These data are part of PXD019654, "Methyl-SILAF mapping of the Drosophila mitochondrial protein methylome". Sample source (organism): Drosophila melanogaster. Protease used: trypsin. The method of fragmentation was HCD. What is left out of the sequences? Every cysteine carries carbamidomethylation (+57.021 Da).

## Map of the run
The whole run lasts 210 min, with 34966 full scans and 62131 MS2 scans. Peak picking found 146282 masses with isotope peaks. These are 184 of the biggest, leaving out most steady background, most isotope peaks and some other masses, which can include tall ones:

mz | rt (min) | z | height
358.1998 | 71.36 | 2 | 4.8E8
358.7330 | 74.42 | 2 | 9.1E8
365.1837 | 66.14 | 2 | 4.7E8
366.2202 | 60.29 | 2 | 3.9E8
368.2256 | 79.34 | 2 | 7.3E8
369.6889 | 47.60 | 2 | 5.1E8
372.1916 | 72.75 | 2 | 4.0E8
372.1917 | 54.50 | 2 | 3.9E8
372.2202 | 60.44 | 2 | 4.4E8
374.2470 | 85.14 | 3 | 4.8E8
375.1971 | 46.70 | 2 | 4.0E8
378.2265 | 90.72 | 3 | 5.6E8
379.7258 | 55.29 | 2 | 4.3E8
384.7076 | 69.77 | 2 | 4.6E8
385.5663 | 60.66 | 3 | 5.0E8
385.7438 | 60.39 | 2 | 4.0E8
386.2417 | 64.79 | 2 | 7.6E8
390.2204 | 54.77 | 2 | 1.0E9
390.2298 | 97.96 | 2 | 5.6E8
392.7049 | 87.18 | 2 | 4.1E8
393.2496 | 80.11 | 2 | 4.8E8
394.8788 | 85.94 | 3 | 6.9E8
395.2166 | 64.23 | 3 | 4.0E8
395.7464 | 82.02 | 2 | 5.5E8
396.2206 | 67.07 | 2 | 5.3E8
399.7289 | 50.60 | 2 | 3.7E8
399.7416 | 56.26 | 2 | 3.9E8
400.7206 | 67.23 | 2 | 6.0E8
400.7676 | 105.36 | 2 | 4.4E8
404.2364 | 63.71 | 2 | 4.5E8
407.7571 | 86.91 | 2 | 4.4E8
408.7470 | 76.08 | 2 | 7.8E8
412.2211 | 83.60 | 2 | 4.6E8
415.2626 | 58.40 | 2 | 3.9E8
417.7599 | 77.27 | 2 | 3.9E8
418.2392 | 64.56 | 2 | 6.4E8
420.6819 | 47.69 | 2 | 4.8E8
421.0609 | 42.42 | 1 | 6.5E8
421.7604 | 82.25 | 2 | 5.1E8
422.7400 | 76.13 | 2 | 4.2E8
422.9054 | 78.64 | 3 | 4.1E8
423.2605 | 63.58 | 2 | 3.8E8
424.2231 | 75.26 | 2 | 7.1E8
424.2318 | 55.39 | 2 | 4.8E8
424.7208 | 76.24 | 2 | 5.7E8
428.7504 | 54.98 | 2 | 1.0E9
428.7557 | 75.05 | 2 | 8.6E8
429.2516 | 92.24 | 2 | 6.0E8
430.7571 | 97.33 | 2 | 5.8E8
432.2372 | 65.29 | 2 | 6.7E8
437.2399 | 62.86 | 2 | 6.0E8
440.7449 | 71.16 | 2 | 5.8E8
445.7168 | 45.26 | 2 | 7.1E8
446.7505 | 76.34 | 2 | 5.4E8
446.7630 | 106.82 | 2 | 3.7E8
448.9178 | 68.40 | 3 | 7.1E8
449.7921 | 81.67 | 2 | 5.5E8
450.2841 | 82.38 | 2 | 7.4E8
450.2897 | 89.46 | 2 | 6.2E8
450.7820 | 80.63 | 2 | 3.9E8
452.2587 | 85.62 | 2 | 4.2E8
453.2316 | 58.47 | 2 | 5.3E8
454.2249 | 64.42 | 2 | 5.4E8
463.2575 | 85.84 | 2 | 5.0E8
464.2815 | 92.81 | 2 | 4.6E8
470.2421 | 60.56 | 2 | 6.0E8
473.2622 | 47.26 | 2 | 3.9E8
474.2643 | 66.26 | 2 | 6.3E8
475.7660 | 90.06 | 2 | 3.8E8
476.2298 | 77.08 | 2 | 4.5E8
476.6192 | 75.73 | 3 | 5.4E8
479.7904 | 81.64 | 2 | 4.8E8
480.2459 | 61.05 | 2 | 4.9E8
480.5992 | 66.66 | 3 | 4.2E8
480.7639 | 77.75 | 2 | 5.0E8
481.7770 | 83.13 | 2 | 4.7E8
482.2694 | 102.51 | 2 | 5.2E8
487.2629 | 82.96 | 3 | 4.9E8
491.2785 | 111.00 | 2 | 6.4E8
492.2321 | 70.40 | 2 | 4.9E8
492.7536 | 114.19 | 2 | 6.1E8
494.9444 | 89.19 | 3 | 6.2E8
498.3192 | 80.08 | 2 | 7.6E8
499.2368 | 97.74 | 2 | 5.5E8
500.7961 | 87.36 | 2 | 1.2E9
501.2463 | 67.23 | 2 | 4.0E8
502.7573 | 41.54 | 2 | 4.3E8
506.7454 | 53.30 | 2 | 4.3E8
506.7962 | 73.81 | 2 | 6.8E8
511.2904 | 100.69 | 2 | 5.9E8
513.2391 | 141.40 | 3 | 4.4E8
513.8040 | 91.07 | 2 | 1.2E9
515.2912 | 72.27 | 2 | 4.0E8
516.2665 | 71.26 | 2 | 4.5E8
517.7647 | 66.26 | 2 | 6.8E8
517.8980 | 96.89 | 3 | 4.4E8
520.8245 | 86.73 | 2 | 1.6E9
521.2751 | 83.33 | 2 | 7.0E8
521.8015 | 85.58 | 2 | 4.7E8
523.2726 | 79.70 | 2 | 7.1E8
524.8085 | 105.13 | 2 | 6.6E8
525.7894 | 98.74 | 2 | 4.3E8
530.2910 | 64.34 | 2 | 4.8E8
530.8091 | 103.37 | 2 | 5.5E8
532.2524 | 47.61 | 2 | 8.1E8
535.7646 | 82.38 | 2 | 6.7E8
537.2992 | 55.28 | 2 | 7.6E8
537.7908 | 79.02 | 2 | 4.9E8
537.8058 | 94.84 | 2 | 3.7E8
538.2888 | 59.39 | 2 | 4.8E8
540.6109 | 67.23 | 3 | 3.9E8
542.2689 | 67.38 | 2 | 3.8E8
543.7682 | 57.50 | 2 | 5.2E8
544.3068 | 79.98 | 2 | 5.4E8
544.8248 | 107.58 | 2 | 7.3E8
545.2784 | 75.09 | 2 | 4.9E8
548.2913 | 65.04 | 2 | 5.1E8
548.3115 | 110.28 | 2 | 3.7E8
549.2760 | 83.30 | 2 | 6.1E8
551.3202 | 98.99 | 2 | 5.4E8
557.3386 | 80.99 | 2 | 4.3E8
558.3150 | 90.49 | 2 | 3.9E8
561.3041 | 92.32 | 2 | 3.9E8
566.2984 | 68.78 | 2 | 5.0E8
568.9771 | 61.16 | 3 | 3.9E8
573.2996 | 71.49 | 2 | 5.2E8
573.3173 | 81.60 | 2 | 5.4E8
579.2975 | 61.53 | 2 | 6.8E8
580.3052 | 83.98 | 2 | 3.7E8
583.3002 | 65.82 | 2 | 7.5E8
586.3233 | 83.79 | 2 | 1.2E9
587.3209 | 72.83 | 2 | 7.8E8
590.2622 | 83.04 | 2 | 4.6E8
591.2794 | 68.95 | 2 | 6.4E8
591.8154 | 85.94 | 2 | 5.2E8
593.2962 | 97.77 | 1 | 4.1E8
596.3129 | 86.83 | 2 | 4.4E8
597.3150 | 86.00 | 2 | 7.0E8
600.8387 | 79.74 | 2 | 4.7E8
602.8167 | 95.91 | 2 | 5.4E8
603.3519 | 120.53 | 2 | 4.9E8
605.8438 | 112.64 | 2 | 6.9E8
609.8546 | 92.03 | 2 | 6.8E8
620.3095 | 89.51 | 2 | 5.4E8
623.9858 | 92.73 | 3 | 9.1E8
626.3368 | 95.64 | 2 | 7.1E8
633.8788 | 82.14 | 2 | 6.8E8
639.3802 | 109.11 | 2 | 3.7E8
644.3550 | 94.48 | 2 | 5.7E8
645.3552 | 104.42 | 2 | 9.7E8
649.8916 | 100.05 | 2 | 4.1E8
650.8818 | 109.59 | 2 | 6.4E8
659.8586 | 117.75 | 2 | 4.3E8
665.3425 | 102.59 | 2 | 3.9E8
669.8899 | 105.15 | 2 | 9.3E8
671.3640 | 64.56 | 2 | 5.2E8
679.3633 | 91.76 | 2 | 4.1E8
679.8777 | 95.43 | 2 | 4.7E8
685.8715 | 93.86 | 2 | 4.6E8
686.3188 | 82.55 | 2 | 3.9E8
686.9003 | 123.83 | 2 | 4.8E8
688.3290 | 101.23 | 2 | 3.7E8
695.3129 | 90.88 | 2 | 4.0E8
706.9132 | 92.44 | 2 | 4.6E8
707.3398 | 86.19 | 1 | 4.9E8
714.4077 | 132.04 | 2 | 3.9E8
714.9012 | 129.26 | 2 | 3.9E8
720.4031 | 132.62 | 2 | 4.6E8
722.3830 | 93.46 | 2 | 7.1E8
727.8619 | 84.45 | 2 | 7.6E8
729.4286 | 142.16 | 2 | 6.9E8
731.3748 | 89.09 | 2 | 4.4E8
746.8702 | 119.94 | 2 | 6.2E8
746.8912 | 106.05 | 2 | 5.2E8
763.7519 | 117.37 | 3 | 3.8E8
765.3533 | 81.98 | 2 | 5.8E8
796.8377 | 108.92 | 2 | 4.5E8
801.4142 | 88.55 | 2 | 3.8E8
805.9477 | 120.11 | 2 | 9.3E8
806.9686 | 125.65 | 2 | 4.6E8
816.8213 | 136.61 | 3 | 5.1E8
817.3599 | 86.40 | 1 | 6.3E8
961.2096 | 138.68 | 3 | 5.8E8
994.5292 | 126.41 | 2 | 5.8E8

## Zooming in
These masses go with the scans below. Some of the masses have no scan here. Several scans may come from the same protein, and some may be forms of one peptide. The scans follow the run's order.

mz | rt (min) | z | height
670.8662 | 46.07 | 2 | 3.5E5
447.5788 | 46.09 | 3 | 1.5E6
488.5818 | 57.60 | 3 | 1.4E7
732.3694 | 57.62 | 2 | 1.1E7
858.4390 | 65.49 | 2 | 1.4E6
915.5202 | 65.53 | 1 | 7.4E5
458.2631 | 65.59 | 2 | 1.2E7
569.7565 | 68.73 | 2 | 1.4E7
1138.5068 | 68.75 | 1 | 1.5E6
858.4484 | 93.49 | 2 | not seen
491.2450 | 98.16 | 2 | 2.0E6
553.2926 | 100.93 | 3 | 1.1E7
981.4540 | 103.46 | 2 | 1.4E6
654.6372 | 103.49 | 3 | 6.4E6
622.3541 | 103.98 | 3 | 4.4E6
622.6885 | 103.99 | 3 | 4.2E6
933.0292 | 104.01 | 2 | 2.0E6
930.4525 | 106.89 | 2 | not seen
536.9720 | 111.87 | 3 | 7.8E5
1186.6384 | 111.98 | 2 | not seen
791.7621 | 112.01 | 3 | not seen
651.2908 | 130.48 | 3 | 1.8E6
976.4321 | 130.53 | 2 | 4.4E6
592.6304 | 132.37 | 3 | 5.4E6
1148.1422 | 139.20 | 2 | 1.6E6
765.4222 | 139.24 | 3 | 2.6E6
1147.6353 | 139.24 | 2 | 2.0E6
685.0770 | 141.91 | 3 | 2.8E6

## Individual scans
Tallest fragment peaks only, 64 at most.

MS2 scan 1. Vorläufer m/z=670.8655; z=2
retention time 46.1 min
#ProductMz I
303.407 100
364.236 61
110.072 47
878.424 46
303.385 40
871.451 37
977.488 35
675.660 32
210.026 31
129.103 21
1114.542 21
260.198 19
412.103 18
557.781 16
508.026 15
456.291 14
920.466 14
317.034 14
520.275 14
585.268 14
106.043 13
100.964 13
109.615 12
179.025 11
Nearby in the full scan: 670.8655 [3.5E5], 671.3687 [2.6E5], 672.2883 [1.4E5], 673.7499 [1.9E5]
Ranking:
  ILHVDKDGTNTK | 90%
Source protein: Mitochondrial coenzyme A transporter SLC25A42 (DPCoAC, Q9VDL7)
Annotated peaks:
520.275,y5
878.424,y8
977.488,y9
557.781,y10++
364.236,b3
129.103,y1-H2O
110.072,Imm-H

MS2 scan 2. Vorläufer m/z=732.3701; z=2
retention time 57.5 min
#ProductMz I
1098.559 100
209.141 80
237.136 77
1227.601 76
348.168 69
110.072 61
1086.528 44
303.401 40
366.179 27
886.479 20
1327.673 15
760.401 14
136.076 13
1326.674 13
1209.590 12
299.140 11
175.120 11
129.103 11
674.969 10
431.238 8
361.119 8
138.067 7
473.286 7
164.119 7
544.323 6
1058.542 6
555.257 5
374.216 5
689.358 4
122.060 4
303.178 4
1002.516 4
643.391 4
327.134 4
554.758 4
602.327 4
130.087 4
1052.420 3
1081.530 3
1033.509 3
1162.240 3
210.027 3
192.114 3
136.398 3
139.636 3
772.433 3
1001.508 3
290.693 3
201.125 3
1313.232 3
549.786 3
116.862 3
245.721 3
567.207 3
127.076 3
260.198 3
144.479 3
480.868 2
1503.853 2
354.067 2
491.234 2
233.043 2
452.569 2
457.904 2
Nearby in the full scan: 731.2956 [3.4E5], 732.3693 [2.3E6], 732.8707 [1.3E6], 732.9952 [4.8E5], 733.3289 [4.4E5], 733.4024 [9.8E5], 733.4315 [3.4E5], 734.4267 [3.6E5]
Ranking:
  HVEPDNEVIQQR | 99%
Source protein: hydroxyacylglutathione hydrolase (CG4365-RC, H1UUD4)
Annotated peaks:
175.120,y1
303.178,y2
431.238,y3
544.323,y4
643.391,y5
772.433,y6
886.479,y7
1001.508,y8
1098.559,y9
549.786,y9++
1227.601,y10
1326.674,y11
237.136,b2
366.179,b3
1033.509,b9
1081.530,y9-NH3
1209.590,y10-H2O
348.168,b3-H2O
209.141,a2
327.134,internal PDN
110.072,Imm-H
1327.673,y11 M+1

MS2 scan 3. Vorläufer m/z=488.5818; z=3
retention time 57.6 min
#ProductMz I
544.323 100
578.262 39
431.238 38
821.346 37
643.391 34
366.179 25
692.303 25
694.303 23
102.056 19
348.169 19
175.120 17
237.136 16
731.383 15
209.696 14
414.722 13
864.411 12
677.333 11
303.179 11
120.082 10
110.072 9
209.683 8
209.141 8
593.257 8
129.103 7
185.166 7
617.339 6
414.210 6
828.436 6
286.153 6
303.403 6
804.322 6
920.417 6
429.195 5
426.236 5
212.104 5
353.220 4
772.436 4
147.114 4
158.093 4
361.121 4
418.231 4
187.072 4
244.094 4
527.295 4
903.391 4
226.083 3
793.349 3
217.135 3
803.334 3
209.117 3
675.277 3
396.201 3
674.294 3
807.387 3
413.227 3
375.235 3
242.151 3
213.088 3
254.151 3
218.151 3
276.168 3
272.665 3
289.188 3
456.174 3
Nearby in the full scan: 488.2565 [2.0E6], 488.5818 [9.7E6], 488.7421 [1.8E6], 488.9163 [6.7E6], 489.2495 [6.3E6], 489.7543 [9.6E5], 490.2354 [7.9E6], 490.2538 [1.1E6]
Same neutral mass as scan 2, in a different charge state and at about the same time. The peaks in common include that scan's b2, b3, y1, y2, y3, y4, y5 and y6.
Ranking:
  HVEPDNEVIQQR | 99%
Source protein: hydroxyacylglutathione hydrolase (CG4365-RC, H1UUD4)
Annotated peaks:
175.120,y1
303.179,y2
431.238,y3
544.323,y4
272.665,y4++
643.391,y5
772.436,y6
237.136,b2
366.179,b3
578.262,b5
692.303,b6
821.346,b7
920.417,b8
158.093,y1-NH3
286.153,y2-NH3
413.227,y3-H2O
414.210,y3-NH3
527.295,y4-NH3
348.169,b3-H2O
674.294,b6-H2O
675.277,b6-NH3
803.334,b7-H2O
804.322,b7-NH3
903.391,b8-NH3
209.141,a2
793.349,a7
213.088,internal PD
226.083,internal NE-H2O
242.151,internal IQ
244.094,internal NE
456.174,internal EPDN
102.056,Imm-E
110.072,Imm-H

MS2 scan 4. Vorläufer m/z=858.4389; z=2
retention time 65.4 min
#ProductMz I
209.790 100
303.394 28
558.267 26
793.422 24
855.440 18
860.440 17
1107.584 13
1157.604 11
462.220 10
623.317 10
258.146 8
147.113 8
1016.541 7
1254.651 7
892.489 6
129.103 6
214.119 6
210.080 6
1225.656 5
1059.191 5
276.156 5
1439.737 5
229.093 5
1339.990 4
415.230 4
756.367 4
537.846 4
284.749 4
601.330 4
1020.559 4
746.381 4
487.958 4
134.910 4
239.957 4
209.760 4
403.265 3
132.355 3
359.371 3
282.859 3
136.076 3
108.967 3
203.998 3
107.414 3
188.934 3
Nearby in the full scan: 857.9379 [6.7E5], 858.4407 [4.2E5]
Ranking:
  RASQDPTVPSTIGEEK selected as M+1 | 90%
Source protein: hydroxyacylglutathione hydrolase (CG4365-RC, H1UUD4)
Annotated peaks:
147.113,y1
276.156,y2
462.220,y4
860.440,y8
1157.604,y11
558.267,b5
756.367,b7
855.440,b8
1439.737,b14
129.103,y1-H2O
258.146,y2-H2O

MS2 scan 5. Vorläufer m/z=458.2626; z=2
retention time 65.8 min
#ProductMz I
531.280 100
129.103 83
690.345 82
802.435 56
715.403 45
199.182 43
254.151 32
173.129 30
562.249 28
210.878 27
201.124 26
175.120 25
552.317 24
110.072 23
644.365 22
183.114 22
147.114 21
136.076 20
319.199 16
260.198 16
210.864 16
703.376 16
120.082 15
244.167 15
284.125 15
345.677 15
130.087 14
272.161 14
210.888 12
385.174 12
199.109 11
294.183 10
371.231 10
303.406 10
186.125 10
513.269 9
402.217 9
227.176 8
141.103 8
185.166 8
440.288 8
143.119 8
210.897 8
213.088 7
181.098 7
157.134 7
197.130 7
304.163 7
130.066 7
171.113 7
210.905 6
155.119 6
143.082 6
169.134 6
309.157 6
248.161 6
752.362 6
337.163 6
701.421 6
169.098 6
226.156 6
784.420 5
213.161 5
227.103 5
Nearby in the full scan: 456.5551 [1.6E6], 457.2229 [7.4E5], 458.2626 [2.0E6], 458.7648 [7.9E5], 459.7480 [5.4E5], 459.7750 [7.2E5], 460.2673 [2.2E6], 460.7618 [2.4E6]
Ranking:
  LSALPDATK | 99%
Source protein: hydroxyacylglutathione hydrolase (CG4365-RC, H1UUD4)
Annotated peaks:
147.114,y1
248.161,y2
319.199,y3
531.280,y5
644.365,y6
715.403,y7
802.435,y8
201.124,b2
272.161,b3
129.103,y1-H2O
130.087,y1-NH3
513.269,y5-H2O
784.420,y8-H2O
183.114,b2-H2O
254.151,b3-H2O
173.129,a2
244.167,a3
284.125,internal PDA
385.174,internal PDAT

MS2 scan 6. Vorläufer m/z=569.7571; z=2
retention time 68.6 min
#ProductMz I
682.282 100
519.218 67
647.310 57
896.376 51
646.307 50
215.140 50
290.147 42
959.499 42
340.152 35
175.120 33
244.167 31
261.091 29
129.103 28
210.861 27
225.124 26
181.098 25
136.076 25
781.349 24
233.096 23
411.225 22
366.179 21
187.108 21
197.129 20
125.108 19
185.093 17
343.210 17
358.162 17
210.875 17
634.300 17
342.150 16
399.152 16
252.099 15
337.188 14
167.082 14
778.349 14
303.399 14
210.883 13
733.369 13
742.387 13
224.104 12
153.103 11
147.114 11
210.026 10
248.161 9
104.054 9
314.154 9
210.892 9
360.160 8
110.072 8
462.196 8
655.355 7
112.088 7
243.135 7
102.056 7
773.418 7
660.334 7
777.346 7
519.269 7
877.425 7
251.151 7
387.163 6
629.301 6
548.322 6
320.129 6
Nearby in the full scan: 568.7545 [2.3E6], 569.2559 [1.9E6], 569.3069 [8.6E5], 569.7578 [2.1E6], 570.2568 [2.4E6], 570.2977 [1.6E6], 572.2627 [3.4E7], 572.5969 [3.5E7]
Ranking:
  ELDVYGGDDR | 99%
Source protein: hydroxyacylglutathione hydrolase (CG4365-RC, H1UUD4)
Annotated peaks:
175.120,y1
290.147,y2
462.196,y4
519.218,y5
682.282,y6
781.349,y7
896.376,y8
243.135,b2
358.162,b3
387.163,y3-H2O
225.124,b2-H2O
340.152,b3-H2O
102.056,a1
215.140,a2
112.088,Imm-R-NH3
136.076,Imm-Y

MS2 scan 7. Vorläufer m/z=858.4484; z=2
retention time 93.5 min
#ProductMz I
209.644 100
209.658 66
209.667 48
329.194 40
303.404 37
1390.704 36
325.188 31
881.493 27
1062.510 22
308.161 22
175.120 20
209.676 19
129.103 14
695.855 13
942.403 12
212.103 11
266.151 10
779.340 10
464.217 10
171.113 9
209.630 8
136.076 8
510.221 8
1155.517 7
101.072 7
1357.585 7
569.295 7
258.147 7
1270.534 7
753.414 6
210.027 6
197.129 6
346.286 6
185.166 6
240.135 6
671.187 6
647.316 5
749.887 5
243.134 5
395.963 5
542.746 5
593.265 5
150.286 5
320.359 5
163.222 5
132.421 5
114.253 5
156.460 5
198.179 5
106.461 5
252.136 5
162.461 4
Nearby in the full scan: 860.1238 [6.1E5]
Ranking: no confident match

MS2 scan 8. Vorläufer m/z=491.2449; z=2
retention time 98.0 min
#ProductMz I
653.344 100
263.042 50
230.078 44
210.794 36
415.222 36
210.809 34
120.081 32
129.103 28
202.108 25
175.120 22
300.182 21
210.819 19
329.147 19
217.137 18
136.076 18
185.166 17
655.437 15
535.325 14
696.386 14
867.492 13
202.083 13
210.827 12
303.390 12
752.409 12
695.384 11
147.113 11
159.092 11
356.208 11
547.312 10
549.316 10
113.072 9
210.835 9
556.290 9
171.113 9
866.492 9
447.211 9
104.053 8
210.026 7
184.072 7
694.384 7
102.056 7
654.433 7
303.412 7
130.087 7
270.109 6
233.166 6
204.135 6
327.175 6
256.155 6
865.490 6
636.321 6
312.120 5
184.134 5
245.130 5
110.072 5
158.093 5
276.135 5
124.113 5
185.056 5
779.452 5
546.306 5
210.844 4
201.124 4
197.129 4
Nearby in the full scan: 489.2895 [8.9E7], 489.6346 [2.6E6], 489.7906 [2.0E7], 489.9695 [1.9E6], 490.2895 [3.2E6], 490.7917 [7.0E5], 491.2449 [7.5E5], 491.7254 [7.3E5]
Ranking:
  NDVPFSFR | 95%
Source protein: Mitochondrial coenzyme A transporter SLC25A42 (DPCoAC, Q9VDL7)
Annotated peaks:
175.120,y1
556.290,y4
653.344,y5
327.175,y5++
752.409,y6
230.078,b2
329.147,b3
158.093,y1-NH3
636.321,y5-NH3
312.120,b3-NH3
202.083,a2
120.081,Imm-F

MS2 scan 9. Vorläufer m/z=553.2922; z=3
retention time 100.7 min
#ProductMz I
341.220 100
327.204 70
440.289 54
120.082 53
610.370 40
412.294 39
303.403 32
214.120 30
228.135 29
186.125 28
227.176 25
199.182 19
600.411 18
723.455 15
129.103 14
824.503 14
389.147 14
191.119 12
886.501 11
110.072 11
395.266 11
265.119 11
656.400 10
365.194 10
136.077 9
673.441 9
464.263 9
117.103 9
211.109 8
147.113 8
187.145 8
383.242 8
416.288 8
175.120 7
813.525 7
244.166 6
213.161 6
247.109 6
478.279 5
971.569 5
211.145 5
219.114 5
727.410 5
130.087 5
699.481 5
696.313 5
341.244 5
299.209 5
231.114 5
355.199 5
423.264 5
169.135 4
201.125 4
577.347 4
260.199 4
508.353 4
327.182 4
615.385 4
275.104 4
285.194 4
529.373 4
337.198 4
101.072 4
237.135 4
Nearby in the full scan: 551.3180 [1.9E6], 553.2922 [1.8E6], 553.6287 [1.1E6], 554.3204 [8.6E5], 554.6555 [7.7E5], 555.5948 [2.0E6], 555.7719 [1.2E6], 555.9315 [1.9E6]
Ranking:
  VQQDDTFTIGGLHVK | 99%
Source protein: hydroxyacylglutathione hydrolase (CG4365-RC, H1UUD4)
Annotated peaks:
147.113,y1
383.242,y3
610.370,y6
723.455,y7
824.503,y8
971.569,y9
228.135,b2
129.103,y1-H2O
130.087,y1-NH3
211.109,b2-NH3
341.220,internal IGGL
365.194,internal GGLH
101.072,Imm-Q
110.072,Imm-H
120.082,Imm-F

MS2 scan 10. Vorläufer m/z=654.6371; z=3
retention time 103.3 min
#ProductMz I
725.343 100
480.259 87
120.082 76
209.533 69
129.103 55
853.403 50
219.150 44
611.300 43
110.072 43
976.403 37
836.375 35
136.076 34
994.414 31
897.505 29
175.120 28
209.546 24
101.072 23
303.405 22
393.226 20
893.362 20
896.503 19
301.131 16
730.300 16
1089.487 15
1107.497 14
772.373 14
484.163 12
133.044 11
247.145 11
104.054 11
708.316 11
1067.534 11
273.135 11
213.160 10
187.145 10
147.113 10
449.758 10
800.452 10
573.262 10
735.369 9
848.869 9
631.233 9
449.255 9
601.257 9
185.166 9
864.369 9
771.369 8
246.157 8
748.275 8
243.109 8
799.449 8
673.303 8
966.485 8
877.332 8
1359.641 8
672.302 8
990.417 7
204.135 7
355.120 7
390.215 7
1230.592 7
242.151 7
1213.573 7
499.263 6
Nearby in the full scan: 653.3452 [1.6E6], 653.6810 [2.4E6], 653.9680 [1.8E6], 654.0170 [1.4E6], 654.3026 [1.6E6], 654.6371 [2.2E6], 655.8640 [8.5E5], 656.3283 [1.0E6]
Ranking:
  VFCGHEYTLQNMSFAR selected as M+2 | 99%
Source protein: hydroxyacylglutathione hydrolase (CG4365-RC, H1UUD4)
Annotated peaks:
175.120,y1
246.157,y2
393.226,y3
480.259,y4
611.300,y5
725.343,y6
853.403,y7
966.485,y8
1067.534,y9
1230.592,y10
1359.641,y11
247.145,b2
601.257,b5
301.131,b5++
730.300,b6
893.362,b7
994.414,b8
1107.497,b9
708.316,y6-NH3
836.375,y7-NH3
1213.573,y10-NH3
976.403,b8-H2O
1089.487,b9-H2O
848.869,b14-H2O++
219.150,a2
573.262,a5
242.151,internal LQ
243.109,internal QN
355.120,internal CGH
484.163,internal CGHE
101.072,Imm-Q
104.054,Imm-M
110.072,Imm-H
120.082,Imm-F
133.044,Imm-C(cam)
136.076,Imm-Y

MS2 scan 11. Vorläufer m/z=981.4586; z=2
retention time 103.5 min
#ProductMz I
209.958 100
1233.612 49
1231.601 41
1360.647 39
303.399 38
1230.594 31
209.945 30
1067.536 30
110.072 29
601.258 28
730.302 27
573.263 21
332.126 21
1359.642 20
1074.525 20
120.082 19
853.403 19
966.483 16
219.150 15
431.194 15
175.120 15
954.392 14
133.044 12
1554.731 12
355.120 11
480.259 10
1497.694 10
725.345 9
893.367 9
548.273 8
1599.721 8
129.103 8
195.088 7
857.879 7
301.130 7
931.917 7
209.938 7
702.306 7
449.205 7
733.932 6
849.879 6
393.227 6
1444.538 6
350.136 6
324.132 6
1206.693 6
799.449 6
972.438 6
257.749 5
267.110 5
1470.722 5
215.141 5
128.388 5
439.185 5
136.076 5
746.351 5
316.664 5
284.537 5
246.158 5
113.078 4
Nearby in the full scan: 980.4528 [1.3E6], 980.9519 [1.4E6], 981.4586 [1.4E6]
Ranking:
  VFCGHEYTLQNMSFAR selected as M+2 | 99%
Source protein: hydroxyacylglutathione hydrolase (CG4365-RC, H1UUD4)
Annotated peaks:
175.120,y1
246.158,y2
393.227,y3
480.259,y4
725.345,y6
853.403,y7
966.483,y8
1067.536,y9
1230.594,y10
1359.642,y11
601.258,b5
730.302,b6
893.367,b7
857.879,b14++
219.150,a2
573.263,a5
702.306,a6
324.132,internal GHE
355.120,internal CGH
110.072,Imm-H
120.082,Imm-F
133.044,Imm-C(cam)
136.076,Imm-Y
1231.601,y10 M+1
1360.647,y11 M+1

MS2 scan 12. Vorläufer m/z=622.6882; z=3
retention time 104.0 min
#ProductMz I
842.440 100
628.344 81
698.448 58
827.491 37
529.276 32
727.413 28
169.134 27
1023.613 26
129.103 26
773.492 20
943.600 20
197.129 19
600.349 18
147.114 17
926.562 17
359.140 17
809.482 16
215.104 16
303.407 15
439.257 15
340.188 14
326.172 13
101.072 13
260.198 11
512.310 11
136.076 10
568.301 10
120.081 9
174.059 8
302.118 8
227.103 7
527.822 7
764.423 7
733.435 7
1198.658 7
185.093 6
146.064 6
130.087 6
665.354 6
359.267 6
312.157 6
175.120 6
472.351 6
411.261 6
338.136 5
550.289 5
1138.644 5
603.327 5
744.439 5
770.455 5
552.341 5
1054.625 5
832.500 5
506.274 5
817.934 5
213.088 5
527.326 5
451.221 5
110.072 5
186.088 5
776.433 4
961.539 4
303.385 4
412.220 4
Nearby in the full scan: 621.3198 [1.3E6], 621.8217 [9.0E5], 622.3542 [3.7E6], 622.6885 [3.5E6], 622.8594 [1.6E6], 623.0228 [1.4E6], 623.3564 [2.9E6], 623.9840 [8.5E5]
Ranking:
  TREAAVVDPVEPELVIK selected as M+1 | 99%
Source protein: hydroxyacylglutathione hydrolase (CG4365-RC, H1UUD4)
Annotated peaks:
147.114,y1
260.198,y2
359.267,y3
472.351,y4
698.448,y6
827.491,y7
926.562,y8
1023.613,y9
512.310,y9++
1138.644,y10
529.276,b5
628.344,b6
727.413,b7
842.440,b8
129.103,y1-H2O
130.087,y1-NH3
809.482,y7-H2O
600.349,a6
169.134,internal PV-CO
185.093,internal DP-CO
197.129,internal PV
213.088,internal DP
215.104,internal VD
227.103,internal EP
312.157,internal VDP
326.172,internal PVE
340.188,internal PEL
439.257,internal PELV
552.341,internal PELVI
665.354,internal PVEPEL

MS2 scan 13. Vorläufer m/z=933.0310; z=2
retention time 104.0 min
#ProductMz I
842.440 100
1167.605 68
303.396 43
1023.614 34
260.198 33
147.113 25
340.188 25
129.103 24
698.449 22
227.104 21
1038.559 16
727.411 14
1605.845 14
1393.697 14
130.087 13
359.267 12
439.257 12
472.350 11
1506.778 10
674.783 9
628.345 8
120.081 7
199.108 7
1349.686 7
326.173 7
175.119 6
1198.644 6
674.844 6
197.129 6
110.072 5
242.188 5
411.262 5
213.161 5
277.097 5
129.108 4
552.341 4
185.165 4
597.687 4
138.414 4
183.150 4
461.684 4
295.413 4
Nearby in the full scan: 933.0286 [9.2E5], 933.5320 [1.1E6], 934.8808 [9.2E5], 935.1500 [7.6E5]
Ranking:
  TREAAVVDPVEPELVIK | 99%
Source protein: hydroxyacylglutathione hydrolase (CG4365-RC, H1UUD4)
Annotated peaks:
147.113,y1
260.198,y2
359.267,y3
472.350,y4
698.449,y6
1023.614,y9
628.345,b6
727.411,b7
842.440,b8
1038.559,b10
1167.605,b11
1393.697,b13
1506.778,b14
1605.845,b15
129.103,y1-H2O
130.087,y1-NH3
242.188,y2-H2O
185.165,internal LV-CO
197.129,internal PV
199.108,internal EP-CO
213.161,internal LV
227.104,internal EP
326.173,internal PVE
340.188,internal PEL
439.257,internal PELV
552.341,internal PELVI

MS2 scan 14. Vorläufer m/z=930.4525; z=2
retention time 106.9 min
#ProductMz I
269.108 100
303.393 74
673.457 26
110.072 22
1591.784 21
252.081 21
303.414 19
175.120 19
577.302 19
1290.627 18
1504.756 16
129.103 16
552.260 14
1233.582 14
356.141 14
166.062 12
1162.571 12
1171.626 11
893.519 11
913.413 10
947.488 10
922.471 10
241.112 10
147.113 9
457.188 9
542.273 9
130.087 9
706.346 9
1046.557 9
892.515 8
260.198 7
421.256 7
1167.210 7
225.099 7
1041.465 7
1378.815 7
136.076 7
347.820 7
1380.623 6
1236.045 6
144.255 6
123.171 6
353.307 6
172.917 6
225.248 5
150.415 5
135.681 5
Ranking:
  MHSTLEDVQLEGMEIK | 99%
Source protein: hydroxyacylglutathione hydrolase (CG4365-RC, H1UUD4)
Annotated peaks:
147.113,y1
260.198,y2
577.302,y5
706.346,y6
947.488,y8
1046.557,y9
1290.627,y11
1504.756,y13
1591.784,y14
269.108,b2
356.141,b3
457.188,b4
913.413,b8
1041.465,b9
129.103,y1-H2O
130.087,y1-NH3
552.260,b5-H2O
241.112,a2
225.099,internal HS
110.072,Imm-H

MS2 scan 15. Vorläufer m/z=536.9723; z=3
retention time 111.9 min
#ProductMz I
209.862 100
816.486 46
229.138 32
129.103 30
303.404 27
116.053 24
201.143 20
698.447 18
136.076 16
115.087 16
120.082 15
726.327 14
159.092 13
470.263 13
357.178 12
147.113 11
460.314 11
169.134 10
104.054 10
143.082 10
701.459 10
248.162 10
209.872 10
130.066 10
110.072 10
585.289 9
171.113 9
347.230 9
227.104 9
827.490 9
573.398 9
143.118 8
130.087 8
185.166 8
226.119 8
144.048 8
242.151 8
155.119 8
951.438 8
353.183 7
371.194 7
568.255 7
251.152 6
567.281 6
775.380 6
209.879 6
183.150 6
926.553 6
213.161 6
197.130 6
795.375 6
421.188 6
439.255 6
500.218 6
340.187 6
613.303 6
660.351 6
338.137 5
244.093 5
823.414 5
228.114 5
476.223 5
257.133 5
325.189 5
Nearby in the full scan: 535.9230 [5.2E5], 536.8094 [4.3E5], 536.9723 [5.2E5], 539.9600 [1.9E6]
Ranking:
  EAAVVDPVEPELVIK selected as M+1 | 90%
Source protein: hydroxyacylglutathione hydrolase (CG4365-RC, H1UUD4)
Annotated peaks:
147.113,y1
698.447,y6
827.490,y7
926.553,y8
371.194,b4
470.263,b5
585.289,b6
129.103,y1-H2O
130.087,y1-NH3
353.183,b4-H2O
567.281,b6-H2O

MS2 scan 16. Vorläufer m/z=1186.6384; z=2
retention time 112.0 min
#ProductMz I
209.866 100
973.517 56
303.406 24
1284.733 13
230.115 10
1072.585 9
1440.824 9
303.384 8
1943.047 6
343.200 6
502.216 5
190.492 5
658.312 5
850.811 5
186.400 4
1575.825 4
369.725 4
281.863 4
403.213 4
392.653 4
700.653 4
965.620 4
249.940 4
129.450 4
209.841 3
Ranking:
  TQLSPSETSGVVLVPATTVTPMR selected as M+1 | 90%
Source protein: Mitochondrial coenzyme A transporter SLC25A42 (DPCoAC, Q9VDL7)
Annotated peaks:
403.213,y3
973.517,y9
1072.585,y10
1284.733,y12
1440.824,y14
230.115,b2
343.200,b3
502.216,internal PSETS

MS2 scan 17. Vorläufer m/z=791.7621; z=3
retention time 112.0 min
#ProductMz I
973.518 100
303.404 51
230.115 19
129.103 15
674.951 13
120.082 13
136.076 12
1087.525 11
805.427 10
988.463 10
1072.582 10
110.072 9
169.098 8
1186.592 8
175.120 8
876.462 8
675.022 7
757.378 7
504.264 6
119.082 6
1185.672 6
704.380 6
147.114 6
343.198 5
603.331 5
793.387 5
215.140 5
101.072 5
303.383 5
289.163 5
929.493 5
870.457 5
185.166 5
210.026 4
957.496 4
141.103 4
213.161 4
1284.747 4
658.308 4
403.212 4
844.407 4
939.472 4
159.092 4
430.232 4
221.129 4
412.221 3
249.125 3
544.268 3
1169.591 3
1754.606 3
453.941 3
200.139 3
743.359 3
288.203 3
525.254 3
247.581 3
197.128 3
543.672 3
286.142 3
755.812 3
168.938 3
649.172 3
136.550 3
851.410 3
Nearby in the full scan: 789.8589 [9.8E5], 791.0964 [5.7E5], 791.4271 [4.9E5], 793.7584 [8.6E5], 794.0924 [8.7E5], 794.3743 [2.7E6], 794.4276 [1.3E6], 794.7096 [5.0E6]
Ranking:
  TQLSPSETSGVVLVPATTVTPMR selected as M+2 | 99%
Source protein: Mitochondrial coenzyme A transporter SLC25A42 (DPCoAC, Q9VDL7)
Annotated peaks:
175.120,y1
403.212,y3
504.264,y4
603.331,y5
704.380,y6
805.427,y7
876.462,y8
973.518,y9
1072.582,y10
1185.672,y11
1284.747,y12
230.115,b2
343.198,b3
430.232,b4
743.359,b7
844.407,b8
988.463,b10
1087.525,b11
1186.592,b12
412.221,b4-H2O
141.103,internal PA-CO
169.098,internal PA
185.166,internal VL-CO
197.128,internal VP
213.161,internal VL
101.072,Imm-Q

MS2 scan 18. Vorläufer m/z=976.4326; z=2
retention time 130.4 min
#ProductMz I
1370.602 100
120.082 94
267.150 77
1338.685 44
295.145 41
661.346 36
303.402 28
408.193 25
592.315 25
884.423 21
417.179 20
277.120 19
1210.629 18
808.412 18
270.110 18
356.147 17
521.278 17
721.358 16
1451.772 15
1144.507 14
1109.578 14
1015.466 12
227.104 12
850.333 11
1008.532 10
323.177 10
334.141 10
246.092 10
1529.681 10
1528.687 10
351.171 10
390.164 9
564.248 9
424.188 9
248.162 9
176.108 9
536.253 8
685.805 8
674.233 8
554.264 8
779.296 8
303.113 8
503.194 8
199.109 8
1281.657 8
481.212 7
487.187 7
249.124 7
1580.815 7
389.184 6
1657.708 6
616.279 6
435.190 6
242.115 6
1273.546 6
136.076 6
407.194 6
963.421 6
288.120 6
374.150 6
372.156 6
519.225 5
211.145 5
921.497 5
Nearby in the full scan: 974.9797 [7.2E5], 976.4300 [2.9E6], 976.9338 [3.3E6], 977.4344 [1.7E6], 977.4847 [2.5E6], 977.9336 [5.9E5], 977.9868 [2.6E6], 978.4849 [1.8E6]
Ranking:
  FFEGTPEEMYEALCTK | 99%
Source protein: hydroxyacylglutathione hydrolase (CG4365-RC, H1UUD4)
Annotated peaks:
248.162,y2
408.193,y3
521.278,y4
592.315,y5
721.358,y6
884.423,y7
1015.466,y8
1144.507,y9
1273.546,y10
1370.602,y11
685.805,y11++
1657.708,y14
295.145,b2
424.188,b3
481.212,b4
564.248,b5-H2O
267.150,a2
199.109,internal TP
227.104,internal PE
249.124,internal FE-CO
270.110,internal EGT-H2O
277.120,internal FE
288.120,internal EGT
334.141,internal FEG
356.147,internal PEE
435.190,internal FEGT
487.187,internal PEEM
779.296,internal PEEMYE
120.082,Imm-F
136.076,Imm-Y

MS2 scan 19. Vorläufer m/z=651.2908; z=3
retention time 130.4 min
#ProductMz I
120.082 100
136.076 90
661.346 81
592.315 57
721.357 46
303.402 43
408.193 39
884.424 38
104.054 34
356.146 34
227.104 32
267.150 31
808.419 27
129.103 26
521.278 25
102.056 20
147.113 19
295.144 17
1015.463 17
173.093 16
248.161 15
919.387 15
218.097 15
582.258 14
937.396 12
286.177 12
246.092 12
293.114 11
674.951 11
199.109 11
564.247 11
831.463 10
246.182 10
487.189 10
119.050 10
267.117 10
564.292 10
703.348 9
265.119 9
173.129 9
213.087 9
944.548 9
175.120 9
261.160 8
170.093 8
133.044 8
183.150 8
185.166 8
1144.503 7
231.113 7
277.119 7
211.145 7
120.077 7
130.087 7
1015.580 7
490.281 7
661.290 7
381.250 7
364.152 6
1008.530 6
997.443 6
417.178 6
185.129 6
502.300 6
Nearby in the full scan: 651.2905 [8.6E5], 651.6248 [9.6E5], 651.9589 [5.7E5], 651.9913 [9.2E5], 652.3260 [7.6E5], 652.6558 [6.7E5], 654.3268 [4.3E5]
Same neutral mass as scan 18, in a different charge state and at about the same time. Shared peaks include that scan's y2, y3, y4, y5, y6, y7, y8 and y9.
Ranking:
  FFEGTPEEMYEALCTK | 99%
Source protein: hydroxyacylglutathione hydrolase (CG4365-RC, H1UUD4)
Annotated peaks:
147.113,y1
248.161,y2
408.193,y3
521.278,y4
592.315,y5
721.357,y6
884.424,y7
1015.463,y8
1144.503,y9
295.144,b2
582.258,b5
937.396,b8
129.103,y1-H2O
130.087,y1-NH3
703.348,y6-H2O
997.443,y8-H2O
564.247,b5-H2O
919.387,b8-H2O
267.150,a2
185.129,internal AL
199.109,internal TP
227.104,internal PE
265.119,internal YE-CO
277.119,internal FE
293.114,internal YE
356.146,internal PEE
364.152,internal YEA
487.189,internal PEEM
102.056,Imm-E
104.054,Imm-M
120.082,Imm-F
133.044,Imm-C(cam)
136.076,Imm-Y

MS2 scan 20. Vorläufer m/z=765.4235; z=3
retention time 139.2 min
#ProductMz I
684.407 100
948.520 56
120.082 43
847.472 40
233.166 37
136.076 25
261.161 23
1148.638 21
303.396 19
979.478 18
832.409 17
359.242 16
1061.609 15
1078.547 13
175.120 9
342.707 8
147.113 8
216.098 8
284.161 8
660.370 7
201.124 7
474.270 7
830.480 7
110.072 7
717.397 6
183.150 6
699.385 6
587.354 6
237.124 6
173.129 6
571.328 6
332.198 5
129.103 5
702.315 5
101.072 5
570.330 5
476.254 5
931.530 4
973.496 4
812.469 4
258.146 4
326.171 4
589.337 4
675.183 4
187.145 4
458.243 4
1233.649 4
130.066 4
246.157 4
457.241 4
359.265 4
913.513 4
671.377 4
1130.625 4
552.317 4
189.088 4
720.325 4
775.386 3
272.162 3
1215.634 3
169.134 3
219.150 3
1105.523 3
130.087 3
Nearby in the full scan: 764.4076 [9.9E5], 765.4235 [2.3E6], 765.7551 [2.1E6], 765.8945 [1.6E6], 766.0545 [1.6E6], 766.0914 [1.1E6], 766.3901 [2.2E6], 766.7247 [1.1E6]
Ranking:
  FLAGSLAGITSQSLTYPLDLAR | 99%
Source protein: Mitochondrial coenzyme A transporter SLC25A42 (DPCoAC, Q9VDL7)
Annotated peaks:
175.120,y1
246.157,y2
359.242,y3
474.270,y4
587.354,y5
684.407,y6
342.707,y6++
847.472,y7
948.520,y8
1061.609,y9
1148.638,y10
261.161,b2
332.198,b3
476.254,b5
589.337,b6
660.370,b7
717.397,b8
830.480,b9
931.530,b10
1233.649,b13
457.241,y4-NH3
570.330,y5-NH3
1130.625,y10-H2O
458.243,b5-H2O
571.328,b6-H2O
699.385,b8-H2O
812.469,b9-H2O
913.513,b10-H2O
1215.634,b13-H2O
233.166,a2
173.129,internal SL-CO
201.124,internal SL
216.098,internal SQ
258.146,internal GSL
272.162,internal SLA
326.171,internal PLD
101.072,Imm-Q
120.082,Imm-F
136.076,Imm-Y
Likely interfering peptide: STLTDMAIASGGIVFGDDADLVK, 3+, precursor 766.06. Ions: y1 147.113, b2 189.088, y3 359.265, b7 720.325, y7 775.386, y8 832.409, y9 979.478, y10 1078.547, b12 1105.523

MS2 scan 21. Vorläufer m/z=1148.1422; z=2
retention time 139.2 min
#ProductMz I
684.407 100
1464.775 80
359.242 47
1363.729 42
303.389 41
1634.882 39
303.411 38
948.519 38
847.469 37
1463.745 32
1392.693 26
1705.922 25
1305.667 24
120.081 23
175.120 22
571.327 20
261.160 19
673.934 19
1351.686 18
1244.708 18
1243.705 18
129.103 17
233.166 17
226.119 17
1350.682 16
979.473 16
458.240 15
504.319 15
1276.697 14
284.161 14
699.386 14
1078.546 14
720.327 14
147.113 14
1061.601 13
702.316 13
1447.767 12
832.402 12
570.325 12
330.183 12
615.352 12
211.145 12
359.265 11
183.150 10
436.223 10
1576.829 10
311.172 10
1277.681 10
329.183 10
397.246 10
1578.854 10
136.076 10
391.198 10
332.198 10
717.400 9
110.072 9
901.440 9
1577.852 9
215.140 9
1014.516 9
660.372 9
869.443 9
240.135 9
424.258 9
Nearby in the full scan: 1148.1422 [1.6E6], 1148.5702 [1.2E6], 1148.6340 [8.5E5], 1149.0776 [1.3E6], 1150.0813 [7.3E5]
Ranking:
  FLAGSLAGITSQSLTYPLDLAR selected as M+1 | 90%
Source protein: Mitochondrial coenzyme A transporter SLC25A42 (DPCoAC, Q9VDL7)
Annotated peaks:
175.120,y1
359.242,y3
684.407,y6
847.469,y7
948.519,y8
1061.601,y9
1276.697,y11
1363.729,y12
1464.775,y13
1577.852,y14
1634.882,y15
1705.922,y16
261.160,b2
332.198,b3
660.372,b7
717.400,b8
570.325,y5-NH3
458.240,b5-H2O
571.327,b6-H2O
699.386,b8-H2O
233.166,a2
183.150,internal PL-CO
211.145,internal PL
215.140,internal IT
311.172,internal QSL-H2O
329.183,internal QSL
120.081,Imm-F
136.076,Imm-Y
1578.854,y14 M+1

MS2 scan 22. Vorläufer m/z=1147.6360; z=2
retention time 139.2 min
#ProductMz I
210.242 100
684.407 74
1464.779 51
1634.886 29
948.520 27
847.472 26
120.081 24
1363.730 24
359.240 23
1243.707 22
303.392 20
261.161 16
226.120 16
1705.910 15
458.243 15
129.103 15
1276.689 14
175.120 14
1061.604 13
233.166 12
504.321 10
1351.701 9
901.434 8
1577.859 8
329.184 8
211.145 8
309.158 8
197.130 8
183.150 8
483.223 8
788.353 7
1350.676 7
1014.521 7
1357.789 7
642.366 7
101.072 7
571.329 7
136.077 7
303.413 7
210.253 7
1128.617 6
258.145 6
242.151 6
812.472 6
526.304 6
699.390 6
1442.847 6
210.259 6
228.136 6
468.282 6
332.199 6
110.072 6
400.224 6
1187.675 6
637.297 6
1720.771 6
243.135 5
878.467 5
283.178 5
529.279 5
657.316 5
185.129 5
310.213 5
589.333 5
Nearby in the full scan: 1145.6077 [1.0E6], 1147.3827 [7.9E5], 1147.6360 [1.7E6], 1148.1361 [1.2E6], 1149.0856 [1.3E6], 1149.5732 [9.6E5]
Same neutral mass as scan 20, at another charge and at about the same time. Shared peaks include that scan's b3, b6, y1, y3, y6, y7, y8 and y9.
Ranking:
  FLAGSLAGITSQSLTYPLDLAR | 90%
Source protein: Mitochondrial coenzyme A transporter SLC25A42 (DPCoAC, Q9VDL7)
Annotated peaks:
175.120,y1
359.240,y3
684.407,y6
847.472,y7
948.520,y8
1061.604,y9
1276.689,y11
1363.730,y12
1464.779,y13
1577.859,y14
1634.886,y15
1705.910,y16
261.161,b2
332.199,b3
589.333,b6
458.243,b5-H2O
571.329,b6-H2O
642.366,b7-H2O
699.390,b8-H2O
812.472,b9-H2O
1128.617,b12-H2O
233.166,a2
183.150,internal PL-CO
185.129,internal LA
211.145,internal PL
242.151,internal LAG
258.145,internal GSL
329.184,internal QSL
101.072,Imm-Q
120.081,Imm-F
136.077,Imm-Y

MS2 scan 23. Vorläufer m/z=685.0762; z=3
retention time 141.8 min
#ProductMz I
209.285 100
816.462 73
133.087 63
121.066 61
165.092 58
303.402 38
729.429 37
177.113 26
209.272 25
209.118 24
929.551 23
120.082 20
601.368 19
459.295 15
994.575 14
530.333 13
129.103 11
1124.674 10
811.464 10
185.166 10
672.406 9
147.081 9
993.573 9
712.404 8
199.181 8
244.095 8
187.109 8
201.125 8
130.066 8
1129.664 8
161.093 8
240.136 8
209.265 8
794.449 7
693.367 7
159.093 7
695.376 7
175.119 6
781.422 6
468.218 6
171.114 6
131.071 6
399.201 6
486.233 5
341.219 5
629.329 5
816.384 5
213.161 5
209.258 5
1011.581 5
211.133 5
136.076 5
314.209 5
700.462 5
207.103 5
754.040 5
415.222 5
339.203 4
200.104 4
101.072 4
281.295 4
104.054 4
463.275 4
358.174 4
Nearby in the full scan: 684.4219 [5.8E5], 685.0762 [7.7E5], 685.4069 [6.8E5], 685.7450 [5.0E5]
Ranking:
  QKIDQVVISLISGAAAGALAK | 99%
Source protein: Mitochondrial coenzyme A transporter SLC25A42 (DPCoAC, Q9VDL7)
Annotated peaks:
459.295,y5
530.333,y6
601.368,y7
672.406,y8
729.429,y9
816.462,y10
929.551,y11
1129.664,y13
712.404,b6
811.464,b7
1011.581,b9
1124.674,b10
129.103,y1-H2O
201.125,y2-NH3
314.209,y3-NH3
240.136,b2-NH3
120.082,b2-H2O++
177.113,b3-NH3++
695.376,b6-NH3
794.449,b7-NH3
993.573,b9-H2O
101.072,a1
200.104,internal GAA

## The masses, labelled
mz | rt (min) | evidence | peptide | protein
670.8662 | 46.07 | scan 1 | ILHVDKDGTNTK | DPCoAC
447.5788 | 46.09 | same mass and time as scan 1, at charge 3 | ILHVDKDGTNTK | DPCoAC
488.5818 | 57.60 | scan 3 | HVEPDNEVIQQR | hydroxyacylglutathione hydrolase (H1UUD4)
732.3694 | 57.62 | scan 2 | HVEPDNEVIQQR | hydroxyacylglutathione hydrolase (H1UUD4)
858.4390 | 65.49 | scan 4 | RASQDPTVPSTIGEEK selected as M+1 | hydroxyacylglutathione hydrolase (H1UUD4)
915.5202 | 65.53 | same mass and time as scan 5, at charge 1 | LSALPDATK | hydroxyacylglutathione hydrolase (H1UUD4)
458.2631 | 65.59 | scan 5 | LSALPDATK | hydroxyacylglutathione hydrolase (H1UUD4)
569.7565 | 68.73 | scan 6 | ELDVYGGDDR | hydroxyacylglutathione hydrolase (H1UUD4)
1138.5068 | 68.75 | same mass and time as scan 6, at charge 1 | ELDVYGGDDR | hydroxyacylglutathione hydrolase (H1UUD4)
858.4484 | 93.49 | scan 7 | unassigned | -
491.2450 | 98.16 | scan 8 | NDVPFSFR | DPCoAC
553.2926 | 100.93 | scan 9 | VQQDDTFTIGGLHVK | hydroxyacylglutathione hydrolase (H1UUD4)
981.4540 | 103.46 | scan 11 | VFCGHEYTLQNMSFAR selected as M+2 | hydroxyacylglutathione hydrolase (H1UUD4)
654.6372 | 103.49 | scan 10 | VFCGHEYTLQNMSFAR selected as M+2 | hydroxyacylglutathione hydrolase (H1UUD4)
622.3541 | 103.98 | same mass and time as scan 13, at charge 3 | TREAAVVDPVEPELVIK | hydroxyacylglutathione hydrolase (H1UUD4)
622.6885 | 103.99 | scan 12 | TREAAVVDPVEPELVIK selected as M+1 | hydroxyacylglutathione hydrolase (H1UUD4)
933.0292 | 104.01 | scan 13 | TREAAVVDPVEPELVIK | hydroxyacylglutathione hydrolase (H1UUD4)
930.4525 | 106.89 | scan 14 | MHSTLEDVQLEGMEIK | hydroxyacylglutathione hydrolase (H1UUD4)
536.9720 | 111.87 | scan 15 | EAAVVDPVEPELVIK selected as M+1 | hydroxyacylglutathione hydrolase (H1UUD4)
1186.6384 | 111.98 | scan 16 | TQLSPSETSGVVLVPATTVTPMR selected as M+1 | DPCoAC
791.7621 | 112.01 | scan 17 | TQLSPSETSGVVLVPATTVTPMR selected as M+2 | DPCoAC
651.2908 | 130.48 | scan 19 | FFEGTPEEMYEALCTK | hydroxyacylglutathione hydrolase (H1UUD4)
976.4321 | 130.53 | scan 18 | FFEGTPEEMYEALCTK | hydroxyacylglutathione hydrolase (H1UUD4)
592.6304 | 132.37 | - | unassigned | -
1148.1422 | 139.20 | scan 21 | FLAGSLAGITSQSLTYPLDLAR selected as M+1 | DPCoAC
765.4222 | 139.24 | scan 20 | FLAGSLAGITSQSLTYPLDLAR | DPCoAC
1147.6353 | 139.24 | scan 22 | FLAGSLAGITSQSLTYPLDLAR | DPCoAC
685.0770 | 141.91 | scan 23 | QKIDQVVISLISGAAAGALAK | DPCoAC

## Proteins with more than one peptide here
- Scans 1, 8, 16, 17, 20, 21, 22 and 23: 5 peptides of Mitochondrial coenzyme A transporter SLC25A42 (DPCoAC, Q9VDL7). These scans cover residues 44-87, 104-111, 157-168 and 172-193 of its 365 residues.
- Scans 2, 3, 4, 5, 6, 9, 10, 11, 12, 13, 14, 15, 18 and 19: 10 peptides of hydroxyacylglutathione hydrolase (CG4365-RC, H1UUD4). These scans cover residues 90-105, 123-139, 174-183, 191-205, 246-298 and 306-321 of its 360 residues.